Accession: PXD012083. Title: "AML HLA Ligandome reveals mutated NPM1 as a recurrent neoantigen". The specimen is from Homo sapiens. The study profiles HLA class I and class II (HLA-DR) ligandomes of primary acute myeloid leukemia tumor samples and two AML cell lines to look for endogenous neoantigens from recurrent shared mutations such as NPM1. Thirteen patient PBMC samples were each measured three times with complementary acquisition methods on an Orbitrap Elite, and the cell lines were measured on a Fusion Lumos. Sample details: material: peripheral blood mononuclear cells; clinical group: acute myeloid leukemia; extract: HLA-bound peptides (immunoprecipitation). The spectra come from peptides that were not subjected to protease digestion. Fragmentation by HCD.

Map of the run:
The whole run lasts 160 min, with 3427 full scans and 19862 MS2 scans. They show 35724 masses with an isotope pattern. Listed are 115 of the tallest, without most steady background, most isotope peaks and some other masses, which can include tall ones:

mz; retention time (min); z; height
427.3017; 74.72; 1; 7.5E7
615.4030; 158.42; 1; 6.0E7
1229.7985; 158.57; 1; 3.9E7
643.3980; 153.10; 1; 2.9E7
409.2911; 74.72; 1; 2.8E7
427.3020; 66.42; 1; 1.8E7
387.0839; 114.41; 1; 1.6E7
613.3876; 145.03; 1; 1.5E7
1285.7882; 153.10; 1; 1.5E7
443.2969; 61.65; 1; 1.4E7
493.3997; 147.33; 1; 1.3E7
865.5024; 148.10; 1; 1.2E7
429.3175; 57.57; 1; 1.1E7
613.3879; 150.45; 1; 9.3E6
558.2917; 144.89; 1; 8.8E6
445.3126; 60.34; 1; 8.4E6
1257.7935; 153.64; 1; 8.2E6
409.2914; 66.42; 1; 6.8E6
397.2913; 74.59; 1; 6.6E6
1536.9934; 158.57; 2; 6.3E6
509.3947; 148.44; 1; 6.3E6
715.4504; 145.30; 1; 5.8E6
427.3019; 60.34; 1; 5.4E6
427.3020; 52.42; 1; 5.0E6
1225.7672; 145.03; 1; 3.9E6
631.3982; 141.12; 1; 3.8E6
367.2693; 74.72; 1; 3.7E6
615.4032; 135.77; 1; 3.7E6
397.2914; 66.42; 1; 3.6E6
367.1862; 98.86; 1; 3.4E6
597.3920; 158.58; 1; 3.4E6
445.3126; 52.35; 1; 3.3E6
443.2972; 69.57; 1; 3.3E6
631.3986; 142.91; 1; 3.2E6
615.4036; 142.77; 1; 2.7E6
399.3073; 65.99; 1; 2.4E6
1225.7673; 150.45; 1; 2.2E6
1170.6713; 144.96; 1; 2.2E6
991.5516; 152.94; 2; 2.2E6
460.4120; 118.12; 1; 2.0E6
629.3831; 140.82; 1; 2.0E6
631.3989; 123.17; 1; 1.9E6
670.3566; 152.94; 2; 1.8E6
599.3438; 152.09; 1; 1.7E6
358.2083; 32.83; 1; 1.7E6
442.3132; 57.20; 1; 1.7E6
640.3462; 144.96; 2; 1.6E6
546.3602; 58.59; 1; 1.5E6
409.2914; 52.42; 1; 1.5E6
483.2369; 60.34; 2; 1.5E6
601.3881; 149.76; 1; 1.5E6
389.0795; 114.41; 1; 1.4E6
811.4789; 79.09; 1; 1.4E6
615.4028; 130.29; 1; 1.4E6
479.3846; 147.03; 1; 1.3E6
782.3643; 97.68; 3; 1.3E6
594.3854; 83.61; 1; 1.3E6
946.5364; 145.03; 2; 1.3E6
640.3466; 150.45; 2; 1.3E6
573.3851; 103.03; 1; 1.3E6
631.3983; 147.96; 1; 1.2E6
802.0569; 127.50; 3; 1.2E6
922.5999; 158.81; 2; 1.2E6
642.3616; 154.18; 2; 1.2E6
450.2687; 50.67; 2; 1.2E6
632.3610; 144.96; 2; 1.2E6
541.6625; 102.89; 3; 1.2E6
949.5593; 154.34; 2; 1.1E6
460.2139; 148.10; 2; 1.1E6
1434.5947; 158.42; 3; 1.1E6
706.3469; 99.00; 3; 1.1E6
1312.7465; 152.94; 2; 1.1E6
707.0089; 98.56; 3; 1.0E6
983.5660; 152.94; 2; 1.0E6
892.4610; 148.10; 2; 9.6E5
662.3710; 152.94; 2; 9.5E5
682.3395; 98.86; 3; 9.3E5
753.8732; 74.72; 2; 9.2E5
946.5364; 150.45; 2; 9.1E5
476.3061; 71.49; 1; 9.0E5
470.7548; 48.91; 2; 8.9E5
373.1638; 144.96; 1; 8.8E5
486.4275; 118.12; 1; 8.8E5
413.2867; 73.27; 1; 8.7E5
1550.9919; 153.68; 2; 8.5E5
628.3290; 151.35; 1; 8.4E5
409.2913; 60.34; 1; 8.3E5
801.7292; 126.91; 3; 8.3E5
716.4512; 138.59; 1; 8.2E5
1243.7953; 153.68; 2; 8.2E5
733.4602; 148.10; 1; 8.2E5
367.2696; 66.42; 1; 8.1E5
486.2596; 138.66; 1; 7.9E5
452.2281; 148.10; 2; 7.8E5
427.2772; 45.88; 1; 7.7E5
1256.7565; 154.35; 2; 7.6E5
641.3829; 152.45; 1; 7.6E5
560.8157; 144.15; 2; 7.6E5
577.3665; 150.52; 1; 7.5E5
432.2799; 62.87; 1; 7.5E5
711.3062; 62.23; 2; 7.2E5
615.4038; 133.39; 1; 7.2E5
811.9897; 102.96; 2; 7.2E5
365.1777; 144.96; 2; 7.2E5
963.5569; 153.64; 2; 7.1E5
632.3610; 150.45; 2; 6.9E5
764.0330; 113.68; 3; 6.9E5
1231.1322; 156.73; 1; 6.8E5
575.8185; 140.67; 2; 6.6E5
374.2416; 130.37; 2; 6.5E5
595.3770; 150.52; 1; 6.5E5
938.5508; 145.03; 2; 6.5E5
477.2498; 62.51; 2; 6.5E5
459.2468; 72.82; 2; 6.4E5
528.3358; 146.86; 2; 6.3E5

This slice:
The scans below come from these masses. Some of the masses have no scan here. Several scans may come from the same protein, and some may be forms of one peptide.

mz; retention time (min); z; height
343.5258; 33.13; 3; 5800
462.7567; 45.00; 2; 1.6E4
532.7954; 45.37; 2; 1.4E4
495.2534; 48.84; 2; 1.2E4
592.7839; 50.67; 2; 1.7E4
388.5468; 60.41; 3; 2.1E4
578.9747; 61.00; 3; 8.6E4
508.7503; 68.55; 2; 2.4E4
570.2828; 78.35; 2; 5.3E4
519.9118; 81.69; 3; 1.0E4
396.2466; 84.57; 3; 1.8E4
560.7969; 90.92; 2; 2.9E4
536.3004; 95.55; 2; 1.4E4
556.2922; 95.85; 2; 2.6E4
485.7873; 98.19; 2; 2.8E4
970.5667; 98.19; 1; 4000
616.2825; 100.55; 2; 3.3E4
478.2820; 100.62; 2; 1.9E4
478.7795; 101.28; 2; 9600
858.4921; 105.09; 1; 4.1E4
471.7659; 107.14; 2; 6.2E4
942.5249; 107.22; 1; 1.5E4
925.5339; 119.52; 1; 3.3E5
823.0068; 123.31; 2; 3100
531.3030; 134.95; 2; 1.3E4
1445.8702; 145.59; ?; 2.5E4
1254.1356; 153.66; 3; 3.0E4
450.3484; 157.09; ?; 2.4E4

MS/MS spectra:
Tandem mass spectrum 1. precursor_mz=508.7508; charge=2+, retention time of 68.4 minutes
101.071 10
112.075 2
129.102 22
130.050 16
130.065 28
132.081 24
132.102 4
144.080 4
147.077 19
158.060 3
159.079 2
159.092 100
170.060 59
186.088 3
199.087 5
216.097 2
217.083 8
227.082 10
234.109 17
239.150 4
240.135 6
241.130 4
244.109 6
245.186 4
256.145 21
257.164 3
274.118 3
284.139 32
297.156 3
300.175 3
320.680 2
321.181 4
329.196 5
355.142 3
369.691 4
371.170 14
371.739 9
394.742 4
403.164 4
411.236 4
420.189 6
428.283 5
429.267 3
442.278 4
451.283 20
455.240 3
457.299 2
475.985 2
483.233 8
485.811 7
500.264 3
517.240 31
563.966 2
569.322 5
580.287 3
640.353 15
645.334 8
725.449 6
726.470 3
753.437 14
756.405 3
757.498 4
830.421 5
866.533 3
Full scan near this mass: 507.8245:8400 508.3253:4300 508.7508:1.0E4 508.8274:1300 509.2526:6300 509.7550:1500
Peaks accounted for:
y1 +Q	147.08
y2 +S	234.11
y3 +W	420.19
y4 +P	517.24
y5 +K	645.33
y7 +GQ	830.42
b2 +WG	244.11
b4 +QK	500.26
y1-NH3	130.05
y2-H2O	216.10
y2-NH3	217.08
y3-NH3	403.16
b3-NH3	355.14
b4-NH3	483.23
b5-NH3	580.29
PWS internal	371.17
GQKP internal	411.24
imm Q	101.07
imm W	159.09
Putative peptide: WGQKPWSQ (0.99)
From: Heterogeneous nuclear ribonucleoprotein U (HNRNPU, Q00839)

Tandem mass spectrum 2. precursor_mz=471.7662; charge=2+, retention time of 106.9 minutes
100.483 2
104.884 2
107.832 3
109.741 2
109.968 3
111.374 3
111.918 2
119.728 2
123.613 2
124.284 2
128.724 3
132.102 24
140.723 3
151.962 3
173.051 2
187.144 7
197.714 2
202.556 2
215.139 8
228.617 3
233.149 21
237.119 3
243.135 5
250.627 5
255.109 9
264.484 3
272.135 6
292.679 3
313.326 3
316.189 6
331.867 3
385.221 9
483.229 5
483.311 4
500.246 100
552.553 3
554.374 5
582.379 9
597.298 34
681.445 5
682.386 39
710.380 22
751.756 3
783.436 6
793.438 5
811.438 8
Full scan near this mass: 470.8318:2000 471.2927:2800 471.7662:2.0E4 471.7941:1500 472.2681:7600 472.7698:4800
Peaks accounted for:
y1 +L	132.10
y2 +T	233.15
b2 +DR	272.14
b3 +I	385.22
b4 +D	500.25
b4++	250.63
b5 +P	597.30
b6 +L	710.38
b7 +T	811.44
y2-H2O	215.14
b2-NH3	255.11
a6	682.39
a7	783.44
Putative peptide: DRIDPLTL (0.99)
From: BBSome complex member BBS1 (BBS1, Q8NFJ9)

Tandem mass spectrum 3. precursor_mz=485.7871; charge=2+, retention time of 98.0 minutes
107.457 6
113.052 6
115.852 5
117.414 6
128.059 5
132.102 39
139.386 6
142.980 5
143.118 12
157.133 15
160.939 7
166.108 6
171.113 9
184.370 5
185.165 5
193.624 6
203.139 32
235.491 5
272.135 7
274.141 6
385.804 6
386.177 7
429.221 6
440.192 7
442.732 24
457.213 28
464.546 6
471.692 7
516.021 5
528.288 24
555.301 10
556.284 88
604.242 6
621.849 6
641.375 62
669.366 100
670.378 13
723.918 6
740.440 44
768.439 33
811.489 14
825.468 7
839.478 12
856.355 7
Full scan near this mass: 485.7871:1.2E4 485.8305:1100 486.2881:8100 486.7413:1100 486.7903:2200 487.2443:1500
Peaks accounted for:
y1 +L	132.10
y2 +A	203.14
b2 +DR	272.14
b3 +N	386.18
b4 +A	457.21
b5 +V	556.28
b6 +I	669.37
b7 +V	768.44
b8 +A	839.48
b4-NH3	440.19
a4	429.22
a5	528.29
a6	641.38
a7	740.44
AV-CO internal	143.12
AV internal	171.11
Putative peptide: DRNAVIVAL (0.99)
From: Ubiquitin-conjugating enzyme E2 K (UBE2K, P61086)

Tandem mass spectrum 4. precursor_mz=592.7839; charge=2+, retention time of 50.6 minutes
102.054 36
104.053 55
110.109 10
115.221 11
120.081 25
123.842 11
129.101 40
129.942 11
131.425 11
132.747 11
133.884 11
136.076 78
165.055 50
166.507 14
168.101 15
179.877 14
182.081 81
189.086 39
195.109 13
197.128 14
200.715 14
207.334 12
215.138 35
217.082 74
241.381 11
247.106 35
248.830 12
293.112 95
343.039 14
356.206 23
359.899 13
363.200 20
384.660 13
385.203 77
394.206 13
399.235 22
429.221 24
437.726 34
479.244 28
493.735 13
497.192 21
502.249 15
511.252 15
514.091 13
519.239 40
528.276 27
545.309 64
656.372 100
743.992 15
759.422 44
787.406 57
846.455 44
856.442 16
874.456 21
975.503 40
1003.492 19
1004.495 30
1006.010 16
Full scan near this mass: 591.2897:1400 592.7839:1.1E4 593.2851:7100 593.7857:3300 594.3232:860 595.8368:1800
Peaks accounted for:
y1 +Y	182.08
b3 +ELR	399.24
b4 +E	528.28
b5 +K	656.37
b6 +M	787.41
b6++	394.21
b7 +S	874.46
b7++	437.73
b8 +E	1003.49
b8++	502.25
y2-H2O	293.11
y6-H2O++	384.66
b4-NH3	511.25
b6-H2O++	385.20
b7-H2O	856.44
b7-NH3++	429.22
b8-NH3++	493.74
a1	102.05
a2	215.14
a6	759.42
a7	846.46
SE-CO internal	189.09
SE internal	217.08
imm M	104.05
imm Y	136.08
Putative peptide: ELREKMSEY (0.99)
From: Serine/threonine/tyrosine-interacting-like protein 2 (STYXL2, Q5VZP5)

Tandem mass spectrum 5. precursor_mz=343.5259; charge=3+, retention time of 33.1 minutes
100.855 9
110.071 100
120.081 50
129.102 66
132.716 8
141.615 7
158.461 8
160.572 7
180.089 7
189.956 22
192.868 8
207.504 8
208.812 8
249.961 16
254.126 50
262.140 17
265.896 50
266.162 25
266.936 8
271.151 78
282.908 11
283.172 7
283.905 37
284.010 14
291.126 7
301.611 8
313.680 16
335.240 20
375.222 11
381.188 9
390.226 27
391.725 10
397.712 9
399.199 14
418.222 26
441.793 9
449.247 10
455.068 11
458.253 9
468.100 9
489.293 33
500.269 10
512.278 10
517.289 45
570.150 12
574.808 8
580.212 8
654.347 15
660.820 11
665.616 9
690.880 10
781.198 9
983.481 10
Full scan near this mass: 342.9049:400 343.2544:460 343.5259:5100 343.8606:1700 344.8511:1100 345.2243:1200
Peaks accounted for:
y3 +KDL	375.22
y4 +H	512.28
b2 +NR	271.15
b3 +F	418.22
b4 +V	517.29
b5 +H	654.35
b6++ +K	391.73
y7-NH3++	449.25
b2-NH3	254.13
b4-NH3	500.27
a3	390.23
a4	489.29
HK internal	266.16
HKD internal	381.19
imm H	110.07
imm F	120.08
Putative peptide: NRFVHKDL (0.99)
From: Inactive tyrosine-protein kinase 7 (PTK7, Q13308)

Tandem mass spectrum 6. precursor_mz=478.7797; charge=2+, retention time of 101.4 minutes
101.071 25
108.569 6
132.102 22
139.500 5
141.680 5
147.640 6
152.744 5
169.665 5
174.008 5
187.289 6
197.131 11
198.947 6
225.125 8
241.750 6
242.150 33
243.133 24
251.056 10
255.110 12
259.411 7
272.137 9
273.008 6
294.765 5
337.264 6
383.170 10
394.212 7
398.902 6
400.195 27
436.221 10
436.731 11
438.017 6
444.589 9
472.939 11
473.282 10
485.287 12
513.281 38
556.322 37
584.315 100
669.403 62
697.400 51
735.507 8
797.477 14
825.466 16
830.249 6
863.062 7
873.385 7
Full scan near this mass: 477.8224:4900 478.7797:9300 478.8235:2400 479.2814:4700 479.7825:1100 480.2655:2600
Peaks accounted for:
y1 +L	132.10
b2 +DR	272.14
b3 +Q	400.20
b4 +L	513.28
b5 +A	584.32
b6 +L	697.40
b7 +Q	825.47
y2-H2O	242.15
y2-NH3	243.13
b2-NH3	255.11
b3-NH3	383.17
a4	485.29
a5	556.32
a6	669.40
imm Q	101.07
Putative peptide: DRQLALQL (0.95)
From: E3 ubiquitin-protein ligase RNF169 (RNF169, Q8NCN4)

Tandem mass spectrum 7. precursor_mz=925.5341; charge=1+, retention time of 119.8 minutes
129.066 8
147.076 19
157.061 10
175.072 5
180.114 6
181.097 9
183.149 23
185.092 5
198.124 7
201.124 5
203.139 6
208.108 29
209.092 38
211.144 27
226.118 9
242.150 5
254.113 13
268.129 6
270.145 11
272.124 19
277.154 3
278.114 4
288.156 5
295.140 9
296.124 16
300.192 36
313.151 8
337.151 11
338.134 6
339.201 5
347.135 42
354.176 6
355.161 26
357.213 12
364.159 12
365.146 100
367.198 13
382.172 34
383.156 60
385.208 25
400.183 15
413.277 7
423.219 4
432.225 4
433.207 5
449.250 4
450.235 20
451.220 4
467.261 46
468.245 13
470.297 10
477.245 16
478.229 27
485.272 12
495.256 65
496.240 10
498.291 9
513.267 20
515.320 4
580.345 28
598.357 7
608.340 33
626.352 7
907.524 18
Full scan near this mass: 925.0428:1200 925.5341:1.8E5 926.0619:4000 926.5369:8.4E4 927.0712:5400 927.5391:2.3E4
Peaks accounted for:
y2 +LA	203.14
y3 +P	300.19
y4 +L	413.28
b2 +QP	226.12
b3 +S	313.15
b4 +S	400.18
b5 +L	513.27
b6 +L	626.35
b4-H2O	382.17
b4-NH3	383.16
b5-H2O	495.26
b5-NH3	496.24
b6-H2O	608.34
a2	198.12
a5	485.27
a6	598.36
precursor-H2O	907.52
PSS-H2O internal	254.11
SSL-H2O internal	270.15
PSS internal	272.12
SSL internal	288.16
PSSL internal	385.21
PSSLL internal	498.29
Putative peptide: QPSSLLPLA (0.99)
From: Cathepsin D (CTSD, P07339)

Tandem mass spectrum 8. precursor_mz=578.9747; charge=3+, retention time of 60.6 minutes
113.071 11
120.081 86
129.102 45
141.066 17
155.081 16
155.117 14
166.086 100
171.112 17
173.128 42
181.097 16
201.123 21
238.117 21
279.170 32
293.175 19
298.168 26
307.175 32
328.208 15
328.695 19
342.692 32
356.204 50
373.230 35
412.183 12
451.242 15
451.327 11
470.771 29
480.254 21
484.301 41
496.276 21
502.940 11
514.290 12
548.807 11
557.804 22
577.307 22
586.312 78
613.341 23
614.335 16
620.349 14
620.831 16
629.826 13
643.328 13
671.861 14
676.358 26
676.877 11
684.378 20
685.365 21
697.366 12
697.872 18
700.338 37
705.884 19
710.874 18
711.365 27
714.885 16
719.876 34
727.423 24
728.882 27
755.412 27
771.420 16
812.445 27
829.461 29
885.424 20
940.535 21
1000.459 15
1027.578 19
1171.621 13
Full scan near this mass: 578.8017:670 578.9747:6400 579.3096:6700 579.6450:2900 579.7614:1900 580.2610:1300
Peaks accounted for:
y1 +F	166.09
y2 +L	279.17
b4	356.20
b5 +K	484.30
b6 +E	613.34
b6++	307.18
b7 +A	684.38
b7++	342.69
b8 +A	755.41
b9 +G	812.45
b10 +K	940.54
b10++	470.77
b11 +S	1027.58
b11++	514.29
b12++ +S	557.80
b13 +G	1171.62
b13++	586.31
b15++ +PT	685.37
b16++ +S	728.88
b6-H2O++	298.17
b12-H2O++	548.81
b13-H2O++	577.31
b15-H2O++	676.36
b16-H2O++	719.88
a4	328.21
a8	727.42
GP internal	155.08
SL-CO internal	173.13
SL internal	201.12
imm F	120.08
Putative peptide: RGAAKEAAGKSSGPTSLF (0.99)
From: Heterogeneous nuclear ribonucleoprotein U (HNRNPU, Q00839)

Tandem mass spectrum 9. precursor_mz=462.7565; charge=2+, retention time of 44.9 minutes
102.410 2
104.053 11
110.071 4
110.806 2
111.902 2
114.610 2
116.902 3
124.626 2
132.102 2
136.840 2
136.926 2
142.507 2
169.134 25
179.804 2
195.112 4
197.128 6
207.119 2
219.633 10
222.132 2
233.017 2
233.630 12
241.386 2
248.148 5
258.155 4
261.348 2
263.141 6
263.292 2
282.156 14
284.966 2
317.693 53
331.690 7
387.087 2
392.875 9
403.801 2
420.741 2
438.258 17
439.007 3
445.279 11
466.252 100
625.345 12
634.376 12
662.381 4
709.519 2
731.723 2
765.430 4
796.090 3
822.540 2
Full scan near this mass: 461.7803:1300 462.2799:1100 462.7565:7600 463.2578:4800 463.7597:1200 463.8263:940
Peaks accounted for:
y1 +L	132.10
y2 +M	263.14
b2 +TR	258.16
b4 +AH	466.25
b4++	233.63
b5++ +P	282.16
b6++ +V	331.69
a4	438.26
PV-CO internal	169.13
PV internal	197.13
imm M	104.05
imm H	110.07
Putative peptide: TRAHPVML (0.98)
From: General transcription factor IIH subunit 4 (GTF2H4, Q92759)

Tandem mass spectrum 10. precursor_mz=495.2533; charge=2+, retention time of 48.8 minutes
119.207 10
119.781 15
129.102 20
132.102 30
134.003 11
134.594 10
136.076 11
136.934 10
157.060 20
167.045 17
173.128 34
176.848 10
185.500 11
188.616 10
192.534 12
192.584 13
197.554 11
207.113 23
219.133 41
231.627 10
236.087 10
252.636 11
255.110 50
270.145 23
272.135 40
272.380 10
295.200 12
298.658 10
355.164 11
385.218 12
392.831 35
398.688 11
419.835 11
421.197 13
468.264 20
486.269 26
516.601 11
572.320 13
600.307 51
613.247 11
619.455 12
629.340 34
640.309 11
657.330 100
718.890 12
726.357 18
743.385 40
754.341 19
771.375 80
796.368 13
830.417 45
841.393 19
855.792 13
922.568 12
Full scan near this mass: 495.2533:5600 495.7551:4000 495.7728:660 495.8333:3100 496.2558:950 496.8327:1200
Peaks accounted for:
y1 +L	132.10
y2 +S	219.13
b2 +DR	272.14
b3 +L	385.22
b4 +T	486.27
b5 +N	600.31
b6 +G	657.33
b7 +N	771.38
b2-NH3	255.11
b6-NH3	640.31
b7-NH3	754.34
b8-NH3++	421.20
Putative peptide: DRLTNGNSL (0.99)
From: High affinity 3',5'-cyclic-AMP phosphodiesterase 7A (PDE7A, Q13946) (or a close relative)

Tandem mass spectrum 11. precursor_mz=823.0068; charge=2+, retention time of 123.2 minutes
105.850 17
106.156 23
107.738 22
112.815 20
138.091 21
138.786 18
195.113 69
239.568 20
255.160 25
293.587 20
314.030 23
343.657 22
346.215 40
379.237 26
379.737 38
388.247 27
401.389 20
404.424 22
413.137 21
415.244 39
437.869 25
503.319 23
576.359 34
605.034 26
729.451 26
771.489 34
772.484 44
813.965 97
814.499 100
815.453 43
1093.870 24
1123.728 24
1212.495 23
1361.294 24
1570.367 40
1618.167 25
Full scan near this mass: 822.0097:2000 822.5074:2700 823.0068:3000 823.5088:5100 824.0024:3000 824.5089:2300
Peaks accounted for: -
Putative peptide: none found

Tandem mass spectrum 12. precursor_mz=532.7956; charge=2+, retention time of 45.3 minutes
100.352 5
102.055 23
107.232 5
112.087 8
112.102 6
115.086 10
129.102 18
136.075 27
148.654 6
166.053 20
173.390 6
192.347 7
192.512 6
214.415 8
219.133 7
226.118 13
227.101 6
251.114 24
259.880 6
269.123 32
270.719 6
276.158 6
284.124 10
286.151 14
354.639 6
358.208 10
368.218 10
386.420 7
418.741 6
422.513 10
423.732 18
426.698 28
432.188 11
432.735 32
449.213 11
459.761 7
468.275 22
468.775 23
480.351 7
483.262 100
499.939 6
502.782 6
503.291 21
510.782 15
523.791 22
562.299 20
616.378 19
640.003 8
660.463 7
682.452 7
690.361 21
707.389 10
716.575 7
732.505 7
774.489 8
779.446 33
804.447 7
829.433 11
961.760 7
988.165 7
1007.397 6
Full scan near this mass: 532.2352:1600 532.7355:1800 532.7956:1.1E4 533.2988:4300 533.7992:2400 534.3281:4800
Peaks accounted for:
y2 +TV	219.13
y4 +QR	503.29
y5 +L	616.38
y6 +Y	779.45
y7++ +R	468.28
b2 +ER	286.15
b3 +Y	449.21
b4 +L	562.30
b5 +Q	690.36
b6++ +R	423.73
y3-NH3	358.21
y7-NH3++	459.76
b2-NH3	269.12
b3-NH3	432.19
b6-NH3	829.43
a1	102.06
precursor-H2O++	523.79
imm R-NH3	112.09
imm Y	136.08
y7++ 13C	468.78
Putative peptide: ERYLQRTV (0.99)
From: Sorting nexin-2 (SNX2, O60749)

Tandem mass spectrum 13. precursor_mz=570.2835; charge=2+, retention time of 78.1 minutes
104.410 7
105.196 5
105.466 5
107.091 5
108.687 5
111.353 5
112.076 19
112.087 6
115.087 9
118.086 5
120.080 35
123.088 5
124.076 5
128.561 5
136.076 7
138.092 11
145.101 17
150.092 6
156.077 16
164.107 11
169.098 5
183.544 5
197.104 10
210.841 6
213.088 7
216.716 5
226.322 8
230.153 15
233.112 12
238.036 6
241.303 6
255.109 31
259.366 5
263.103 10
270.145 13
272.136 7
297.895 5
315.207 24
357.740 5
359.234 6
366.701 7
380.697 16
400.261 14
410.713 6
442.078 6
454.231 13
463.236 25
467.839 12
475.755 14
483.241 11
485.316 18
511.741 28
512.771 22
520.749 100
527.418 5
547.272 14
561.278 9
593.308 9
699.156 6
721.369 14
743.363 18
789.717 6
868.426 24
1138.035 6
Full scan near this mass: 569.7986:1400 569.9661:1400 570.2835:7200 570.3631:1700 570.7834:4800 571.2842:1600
Peaks accounted for:
y1 +V	118.09
y2 +D	233.11
y5 +GRF	593.31
y6 +Q	721.37
y7 +F	868.43
y8++ +R	512.77
b2 +DR	272.14
b4 +FQ	547.27
b6++ +GR	380.70
b7++ +F	454.23
b8++ +D	511.74
b2-NH3	255.11
b6-NH3	743.36
precursor-H2O++	561.28
imm R-NH3	112.09
imm F	120.08
Putative peptide: DRFQGRFDV (0.99)
From: Sodium/potassium-transporting ATPase subunit beta-1 (ATP1B1, P05026)

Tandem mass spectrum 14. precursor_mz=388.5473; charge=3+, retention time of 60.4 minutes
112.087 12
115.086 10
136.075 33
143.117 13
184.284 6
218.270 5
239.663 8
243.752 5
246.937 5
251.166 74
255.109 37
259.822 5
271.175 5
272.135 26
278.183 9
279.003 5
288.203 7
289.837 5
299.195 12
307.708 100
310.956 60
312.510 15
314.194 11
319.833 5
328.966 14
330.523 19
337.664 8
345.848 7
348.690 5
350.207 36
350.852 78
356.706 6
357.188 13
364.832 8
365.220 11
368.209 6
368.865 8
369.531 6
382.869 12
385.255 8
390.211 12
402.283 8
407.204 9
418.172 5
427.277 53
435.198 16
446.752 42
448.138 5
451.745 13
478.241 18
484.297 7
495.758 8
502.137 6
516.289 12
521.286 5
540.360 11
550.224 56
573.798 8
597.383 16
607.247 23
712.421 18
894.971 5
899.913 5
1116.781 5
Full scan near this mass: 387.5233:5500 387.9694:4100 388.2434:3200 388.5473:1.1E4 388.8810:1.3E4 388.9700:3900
Peaks accounted for:
y2 +RL	288.20
y5++ +GLR	307.71
y6++ +D	365.22
y7++ +Y	446.75
y8+++ +R	350.21
b2 +DR	272.14
b3 +Y	435.20
b4 +D	550.22
b5 +G	607.25
y2-NH3	271.18
y3-NH3	427.28
y4-NH3	540.36
y5-NH3	597.38
y5-NH3++	299.20
y6-NH3++	356.71
y8-NH3++	516.29
b2-NH3	255.11
b3-NH3	418.17
a3	407.20
precursor-NH3+++	382.87
imm R-NH3	112.09
imm Y	136.08
Putative peptide: DRYDGLRRL (0.99)
From: DDB1- and CUL4-associated factor 1 (DCAF1, Q9Y4B6)

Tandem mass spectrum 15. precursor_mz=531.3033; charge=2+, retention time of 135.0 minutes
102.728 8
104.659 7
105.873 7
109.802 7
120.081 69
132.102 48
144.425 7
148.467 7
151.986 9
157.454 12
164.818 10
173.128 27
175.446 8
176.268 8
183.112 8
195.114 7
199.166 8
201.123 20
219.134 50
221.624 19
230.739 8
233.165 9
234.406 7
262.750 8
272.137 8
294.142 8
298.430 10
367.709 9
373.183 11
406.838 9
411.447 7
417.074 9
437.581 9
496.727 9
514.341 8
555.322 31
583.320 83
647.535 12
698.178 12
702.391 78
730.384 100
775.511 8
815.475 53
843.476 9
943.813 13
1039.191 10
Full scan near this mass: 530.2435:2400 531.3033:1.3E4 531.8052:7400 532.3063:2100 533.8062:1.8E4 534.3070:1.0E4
Peaks accounted for:
y1 +L	132.10
y2 +S	219.13
b2 +DR	272.14
b3 +T	373.18
b5 +PL	583.32
b6 +F	730.38
b7 +I	843.48
y2-H2O	201.12
a5	555.32
a6	702.39
a7	815.48
imm F	120.08
Putative peptide: DRTPLFISL (0.99)
From: Phosphatidylinositol-3,5-bisphosphate 3-phosphatase MTMR14 (MTMR14, Q8NCE2)

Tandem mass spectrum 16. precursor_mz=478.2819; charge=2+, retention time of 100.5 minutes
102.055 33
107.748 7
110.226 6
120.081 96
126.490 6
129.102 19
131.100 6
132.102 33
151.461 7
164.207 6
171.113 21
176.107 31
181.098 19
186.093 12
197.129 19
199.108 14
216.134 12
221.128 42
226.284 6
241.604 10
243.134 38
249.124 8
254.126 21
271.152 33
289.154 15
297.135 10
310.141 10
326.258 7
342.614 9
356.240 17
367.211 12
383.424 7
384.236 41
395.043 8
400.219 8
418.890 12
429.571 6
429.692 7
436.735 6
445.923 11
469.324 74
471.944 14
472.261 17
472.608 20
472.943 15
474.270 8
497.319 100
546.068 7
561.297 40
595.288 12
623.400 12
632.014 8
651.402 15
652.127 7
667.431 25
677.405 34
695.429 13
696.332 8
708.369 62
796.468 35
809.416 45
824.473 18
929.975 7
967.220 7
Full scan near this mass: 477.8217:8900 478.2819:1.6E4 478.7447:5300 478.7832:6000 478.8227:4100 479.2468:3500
Peaks accounted for:
y1 +L	132.10
b2 +NR	271.15
b3 +L	384.24
b4 +I	497.32
b6 +PT	695.43
b7 +E	824.47
y2-H2O	243.13
b2-NH3	254.13
b3-NH3	367.21
b6-H2O	677.41
a3	356.24
a4	469.32
a6	667.43
a7	796.47
imm E	102.06
Putative peptide: NRLIPTEL (0.95)
From: U3 small nucleolar ribonucleoprotein protein IMP4 (IMP4, Q96G21)

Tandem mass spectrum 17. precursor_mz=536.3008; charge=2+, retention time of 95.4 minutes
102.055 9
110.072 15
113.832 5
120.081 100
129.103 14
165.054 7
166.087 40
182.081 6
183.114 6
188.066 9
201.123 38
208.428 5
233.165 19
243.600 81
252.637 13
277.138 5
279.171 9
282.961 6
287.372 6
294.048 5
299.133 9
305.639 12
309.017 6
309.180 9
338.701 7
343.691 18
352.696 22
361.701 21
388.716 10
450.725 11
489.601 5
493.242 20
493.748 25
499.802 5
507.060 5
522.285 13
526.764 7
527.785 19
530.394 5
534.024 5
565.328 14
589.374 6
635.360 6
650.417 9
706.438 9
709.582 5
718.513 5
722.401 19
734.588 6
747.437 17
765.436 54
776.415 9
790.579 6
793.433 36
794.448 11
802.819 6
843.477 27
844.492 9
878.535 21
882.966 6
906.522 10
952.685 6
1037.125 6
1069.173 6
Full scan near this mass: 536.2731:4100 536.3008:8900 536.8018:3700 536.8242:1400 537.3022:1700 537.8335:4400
Peaks accounted for:
y1 +F	166.09
y2 +L	279.17
y6	706.44
y7 +H	843.48
b4	522.29
b5 +L	635.36
b6 +S	722.40
b6++	361.70
b7 +A	793.43
b8 +L	906.52
b4-H2O++	252.64
b5-H2O++	309.18
b6-H2O++	352.70
b7-NH3	776.42
a1	102.06
a2	201.12
a7	765.44
precursor-NH3++	527.79
imm H	110.07
imm F	120.08
Putative peptide: EVHRLSALF (0.99)
From: Golgin subfamily B member 1 (GOLGB1, Q14789)

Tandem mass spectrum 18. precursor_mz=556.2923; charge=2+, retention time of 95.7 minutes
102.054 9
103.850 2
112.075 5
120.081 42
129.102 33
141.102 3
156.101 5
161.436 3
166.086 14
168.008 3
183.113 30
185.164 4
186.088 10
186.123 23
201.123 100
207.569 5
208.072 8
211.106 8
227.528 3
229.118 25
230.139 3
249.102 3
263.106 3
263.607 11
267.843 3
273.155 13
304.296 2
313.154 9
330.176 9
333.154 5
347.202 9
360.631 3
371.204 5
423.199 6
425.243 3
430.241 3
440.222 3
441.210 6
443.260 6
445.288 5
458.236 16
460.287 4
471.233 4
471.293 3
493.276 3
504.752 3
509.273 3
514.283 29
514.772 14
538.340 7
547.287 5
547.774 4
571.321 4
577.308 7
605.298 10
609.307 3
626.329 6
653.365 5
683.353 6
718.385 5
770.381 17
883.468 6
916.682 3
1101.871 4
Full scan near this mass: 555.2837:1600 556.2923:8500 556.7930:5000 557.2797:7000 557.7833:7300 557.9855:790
Peaks accounted for:
y1 +F	166.09
y2 +F	313.15
y3 +Q	441.21
y5 +KG	626.33
y6 +G	683.35
y7 +S	770.38
y8 +I	883.47
b2 +EV	229.12
y3-H2O	423.20
y5-NH3	609.31
b2-H2O	211.11
b7-H2O	653.37
a1	102.05
a2	201.12
precursor-H2O++	547.29
precursor-NH3++	547.77
GQ internal	186.09
GK internal	186.12
SGK internal	273.16
SGKG internal	330.18
GQF internal	333.15
GKGQ internal	371.20
imm F	120.08
Putative peptide: EVISGKGQFF (0.99)
From: Protein FRA10AC1 (FRA10AC1, Q70Z53)

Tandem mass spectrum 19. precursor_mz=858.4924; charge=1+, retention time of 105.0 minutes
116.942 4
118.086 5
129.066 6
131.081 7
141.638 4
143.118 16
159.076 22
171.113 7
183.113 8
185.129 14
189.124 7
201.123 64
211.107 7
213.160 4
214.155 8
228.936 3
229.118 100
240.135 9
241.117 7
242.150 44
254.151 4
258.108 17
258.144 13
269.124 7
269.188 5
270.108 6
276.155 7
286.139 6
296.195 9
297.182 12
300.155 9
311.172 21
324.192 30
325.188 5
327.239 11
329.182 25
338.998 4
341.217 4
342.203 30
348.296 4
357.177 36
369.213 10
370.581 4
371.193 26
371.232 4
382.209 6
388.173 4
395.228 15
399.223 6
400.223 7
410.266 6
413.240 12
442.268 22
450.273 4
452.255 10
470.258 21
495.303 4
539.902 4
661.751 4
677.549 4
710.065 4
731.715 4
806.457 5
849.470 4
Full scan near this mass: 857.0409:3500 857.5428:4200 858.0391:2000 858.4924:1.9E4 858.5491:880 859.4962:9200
Peaks accounted for:
y1 +V	118.09
y2 +A	189.12
y3 +S	276.16
b2 +EV	229.12
b3 +I	342.20
b4 +A	413.24
b5 +G	470.26
y2-H2O	171.11
y3-H2O	258.14
y4-H2O	371.23
b4-H2O	395.23
b5-H2O	452.26
a2	201.12
a5	442.27
IAG internal	242.15
AGIS internal	329.18
VIAG internal	341.22
Putative peptide: EVIAGISAV (0.90)
From: Membrane protein MLC1 (MLC1, Q15049)

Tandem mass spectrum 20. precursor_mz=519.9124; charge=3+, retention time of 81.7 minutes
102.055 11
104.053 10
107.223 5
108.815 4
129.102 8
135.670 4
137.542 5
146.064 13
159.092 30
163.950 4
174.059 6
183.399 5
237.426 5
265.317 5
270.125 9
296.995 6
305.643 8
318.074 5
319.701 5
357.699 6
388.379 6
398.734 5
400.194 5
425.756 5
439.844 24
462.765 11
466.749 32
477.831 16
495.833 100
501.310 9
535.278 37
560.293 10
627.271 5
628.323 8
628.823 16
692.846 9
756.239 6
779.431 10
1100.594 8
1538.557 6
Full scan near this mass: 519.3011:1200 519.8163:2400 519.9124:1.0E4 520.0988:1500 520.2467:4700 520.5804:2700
Peaks accounted for:
y5++	319.70
y7++ +SA	398.73
y10++ +GSE	535.28
y11++ +W	628.32
y12++ +E	692.85
b1 +[+42.0106]-M	174.06
y7-NH3	779.43
a1	146.06
imm E	102.06
imm M	104.05
imm W	159.09
Putative peptide: [+42.0106]-MEWGSESAAVRRH (0.90)
From: Endoplasmic reticulum metallopeptidase 1 (ERMP1, Q7Z2K6)

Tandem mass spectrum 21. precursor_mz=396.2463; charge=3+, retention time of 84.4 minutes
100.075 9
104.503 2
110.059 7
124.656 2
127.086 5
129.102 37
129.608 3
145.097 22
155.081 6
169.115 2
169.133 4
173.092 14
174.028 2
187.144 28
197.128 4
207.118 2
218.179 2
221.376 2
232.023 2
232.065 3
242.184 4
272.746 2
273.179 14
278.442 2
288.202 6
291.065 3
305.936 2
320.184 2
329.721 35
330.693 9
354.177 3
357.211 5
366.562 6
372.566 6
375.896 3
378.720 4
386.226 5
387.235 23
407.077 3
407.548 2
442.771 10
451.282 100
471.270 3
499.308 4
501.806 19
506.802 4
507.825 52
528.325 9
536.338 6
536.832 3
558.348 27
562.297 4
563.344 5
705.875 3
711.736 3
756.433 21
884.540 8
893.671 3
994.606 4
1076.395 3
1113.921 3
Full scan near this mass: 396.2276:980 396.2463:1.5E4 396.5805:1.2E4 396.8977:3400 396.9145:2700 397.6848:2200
Peaks accounted for:
y2 +RL	288.20
y4++ +TR	273.18
y5++ +I	329.72
y6++ +D	387.24
y7++ +K	451.28
y8++ +L	507.83
y9++ +T	558.35
y9+++	372.57
b2 +AT	173.09
b9++	528.33
y6-NH3	756.43
y6-NH3++	378.72
y7-NH3++	442.77
y8-NH3++	499.31
b2-H2O	155.08
a2	145.10
LK internal	242.18
LKD internal	357.21
Putative peptide: ATLKDITRRL (0.99)
From: ATP synthase F(1) complex subunit gamma, mitochondrial (ATP5F1C, P36542)

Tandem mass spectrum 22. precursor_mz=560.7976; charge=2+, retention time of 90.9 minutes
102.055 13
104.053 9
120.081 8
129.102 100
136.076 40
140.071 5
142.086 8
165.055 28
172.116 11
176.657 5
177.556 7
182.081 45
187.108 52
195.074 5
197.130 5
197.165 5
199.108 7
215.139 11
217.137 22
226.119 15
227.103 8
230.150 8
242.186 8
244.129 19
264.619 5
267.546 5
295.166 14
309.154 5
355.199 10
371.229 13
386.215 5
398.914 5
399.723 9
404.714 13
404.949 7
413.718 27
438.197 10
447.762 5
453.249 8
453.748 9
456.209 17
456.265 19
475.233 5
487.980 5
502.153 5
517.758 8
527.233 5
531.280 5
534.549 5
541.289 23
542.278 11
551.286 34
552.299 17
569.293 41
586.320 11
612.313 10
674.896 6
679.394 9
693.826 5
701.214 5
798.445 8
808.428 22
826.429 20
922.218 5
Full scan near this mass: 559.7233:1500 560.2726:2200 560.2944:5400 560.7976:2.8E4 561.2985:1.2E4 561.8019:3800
Peaks accounted for:
y1 +Y	182.08
y2 +I	295.17
y4 +EK	552.30
b2 +TP	199.11
b4 +EQ	456.21
b5 +I	569.29
b7 +EK	826.43
b7++	413.72
b4-H2O	438.20
b5-H2O	551.29
b7-H2O++	404.71
IEK internal	371.23
imm E	102.06
imm Y	136.08
Putative peptide: TPEQIEKIY (0.98)
From: Thioredoxin domain-containing protein 3 (NME8, Q8N427)

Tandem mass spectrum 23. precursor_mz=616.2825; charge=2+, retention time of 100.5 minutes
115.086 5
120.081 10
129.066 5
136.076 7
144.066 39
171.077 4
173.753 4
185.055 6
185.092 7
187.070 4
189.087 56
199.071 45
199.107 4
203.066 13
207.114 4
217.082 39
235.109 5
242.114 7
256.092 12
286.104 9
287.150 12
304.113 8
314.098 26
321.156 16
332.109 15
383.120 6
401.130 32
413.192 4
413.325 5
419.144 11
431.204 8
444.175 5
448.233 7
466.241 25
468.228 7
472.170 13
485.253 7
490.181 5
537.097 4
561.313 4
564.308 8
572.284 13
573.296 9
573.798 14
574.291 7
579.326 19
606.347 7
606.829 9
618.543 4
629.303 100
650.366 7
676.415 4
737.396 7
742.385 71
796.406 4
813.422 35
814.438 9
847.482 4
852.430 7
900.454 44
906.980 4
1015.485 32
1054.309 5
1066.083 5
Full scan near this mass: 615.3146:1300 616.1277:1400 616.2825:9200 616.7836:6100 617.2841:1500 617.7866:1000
Peaks accounted for:
y3 +FRY	485.25
y4 +S	572.28
y5 +G	629.30
y6 +I	742.39
y7 +A	813.42
y8 +S	900.45
y9 +D	1015.49
b2 +DT	217.08
b3 +D	332.11
b4 +S	419.14
b5 +A	490.18
y2-NH3	321.16
y3-NH3	468.23
y7-NH3	796.41
b2-H2O	199.07
b3-H2O	314.10
b4-H2O	401.13
b5-H2O	472.17
a2	189.09
a3	304.11
DS-H2O internal	185.06
DS internal	203.07
SF-CO internal	207.11
SF internal	235.11
GSFR internal	448.23
imm F	120.08
imm Y	136.08
Putative peptide: DTDSAIGSFRY (0.99)
From: Serine/threonine/tyrosine-interacting-like protein 2 (STYXL2, Q5VZP5)

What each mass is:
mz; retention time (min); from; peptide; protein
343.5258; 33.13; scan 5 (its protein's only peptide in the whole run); NRFVHKDL; PTK7 (rests on one peptide)
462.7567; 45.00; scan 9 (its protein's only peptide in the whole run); TRAHPVML; GTF2H4 (rests on one peptide)
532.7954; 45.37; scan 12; ERYLQRTV; SNX2
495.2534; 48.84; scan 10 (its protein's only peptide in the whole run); DRLTNGNSL; PDE7A (or a close relative) (rests on one peptide)
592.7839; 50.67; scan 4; ELREKMSEY; STYXL2
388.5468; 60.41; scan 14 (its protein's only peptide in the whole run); DRYDGLRRL; DCAF1 (rests on one peptide)
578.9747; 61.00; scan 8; RGAAKEAAGKSSGPTSLF; HNRNPU
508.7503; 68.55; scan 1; WGQKPWSQ; HNRNPU
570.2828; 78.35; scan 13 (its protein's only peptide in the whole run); DRFQGRFDV; ATP1B1 (rests on one peptide)
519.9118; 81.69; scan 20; [+42.0106]-MEWGSESAAVRRH; ERMP1
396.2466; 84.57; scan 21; ATLKDITRRL; ATP5F1C
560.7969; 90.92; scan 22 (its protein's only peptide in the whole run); TPEQIEKIY; NME8 (rests on one peptide)
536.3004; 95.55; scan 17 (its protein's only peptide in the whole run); EVHRLSALF; GOLGB1 (rests on one peptide)
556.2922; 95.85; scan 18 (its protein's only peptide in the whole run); EVISGKGQFF; FRA10AC1 (rests on one peptide)
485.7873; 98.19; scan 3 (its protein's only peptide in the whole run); DRNAVIVAL; UBE2K (rests on one peptide)
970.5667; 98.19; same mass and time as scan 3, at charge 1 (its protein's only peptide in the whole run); DRNAVIVAL; UBE2K (rests on one peptide)
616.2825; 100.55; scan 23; DTDSAIGSFRY; STYXL2
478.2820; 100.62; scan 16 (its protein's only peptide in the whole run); NRLIPTEL; IMP4 (rests on one peptide)
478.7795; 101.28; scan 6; DRQLALQL; RNF169
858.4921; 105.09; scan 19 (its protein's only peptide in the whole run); EVIAGISAV; MLC1 (rests on one peptide)
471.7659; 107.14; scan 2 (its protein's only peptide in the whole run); DRIDPLTL; BBS1 (rests on one peptide)
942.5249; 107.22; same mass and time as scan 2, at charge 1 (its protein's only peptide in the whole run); DRIDPLTL; BBS1 (rests on one peptide)
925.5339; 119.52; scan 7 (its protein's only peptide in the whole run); QPSSLLPLA; CTSD (rests on one peptide)
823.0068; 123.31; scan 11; no label; -
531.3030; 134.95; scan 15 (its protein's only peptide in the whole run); DRTPLFISL; MTMR14 (rests on one peptide)
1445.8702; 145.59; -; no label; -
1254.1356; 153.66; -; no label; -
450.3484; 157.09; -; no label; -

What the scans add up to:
- Scans 1 and 8: 2 peptides of Heterogeneous nuclear ribonucleoprotein U (HNRNPU, Q00839). These scans cover residues 177-194 and 811-818 of its 825 residues.
- Scans 4 and 23: 2 peptides of Serine/threonine/tyrosine-interacting-like protein 2 (STYXL2, Q5VZP5). These scans cover residues 846-854 and 888-898 of its 1158 residues.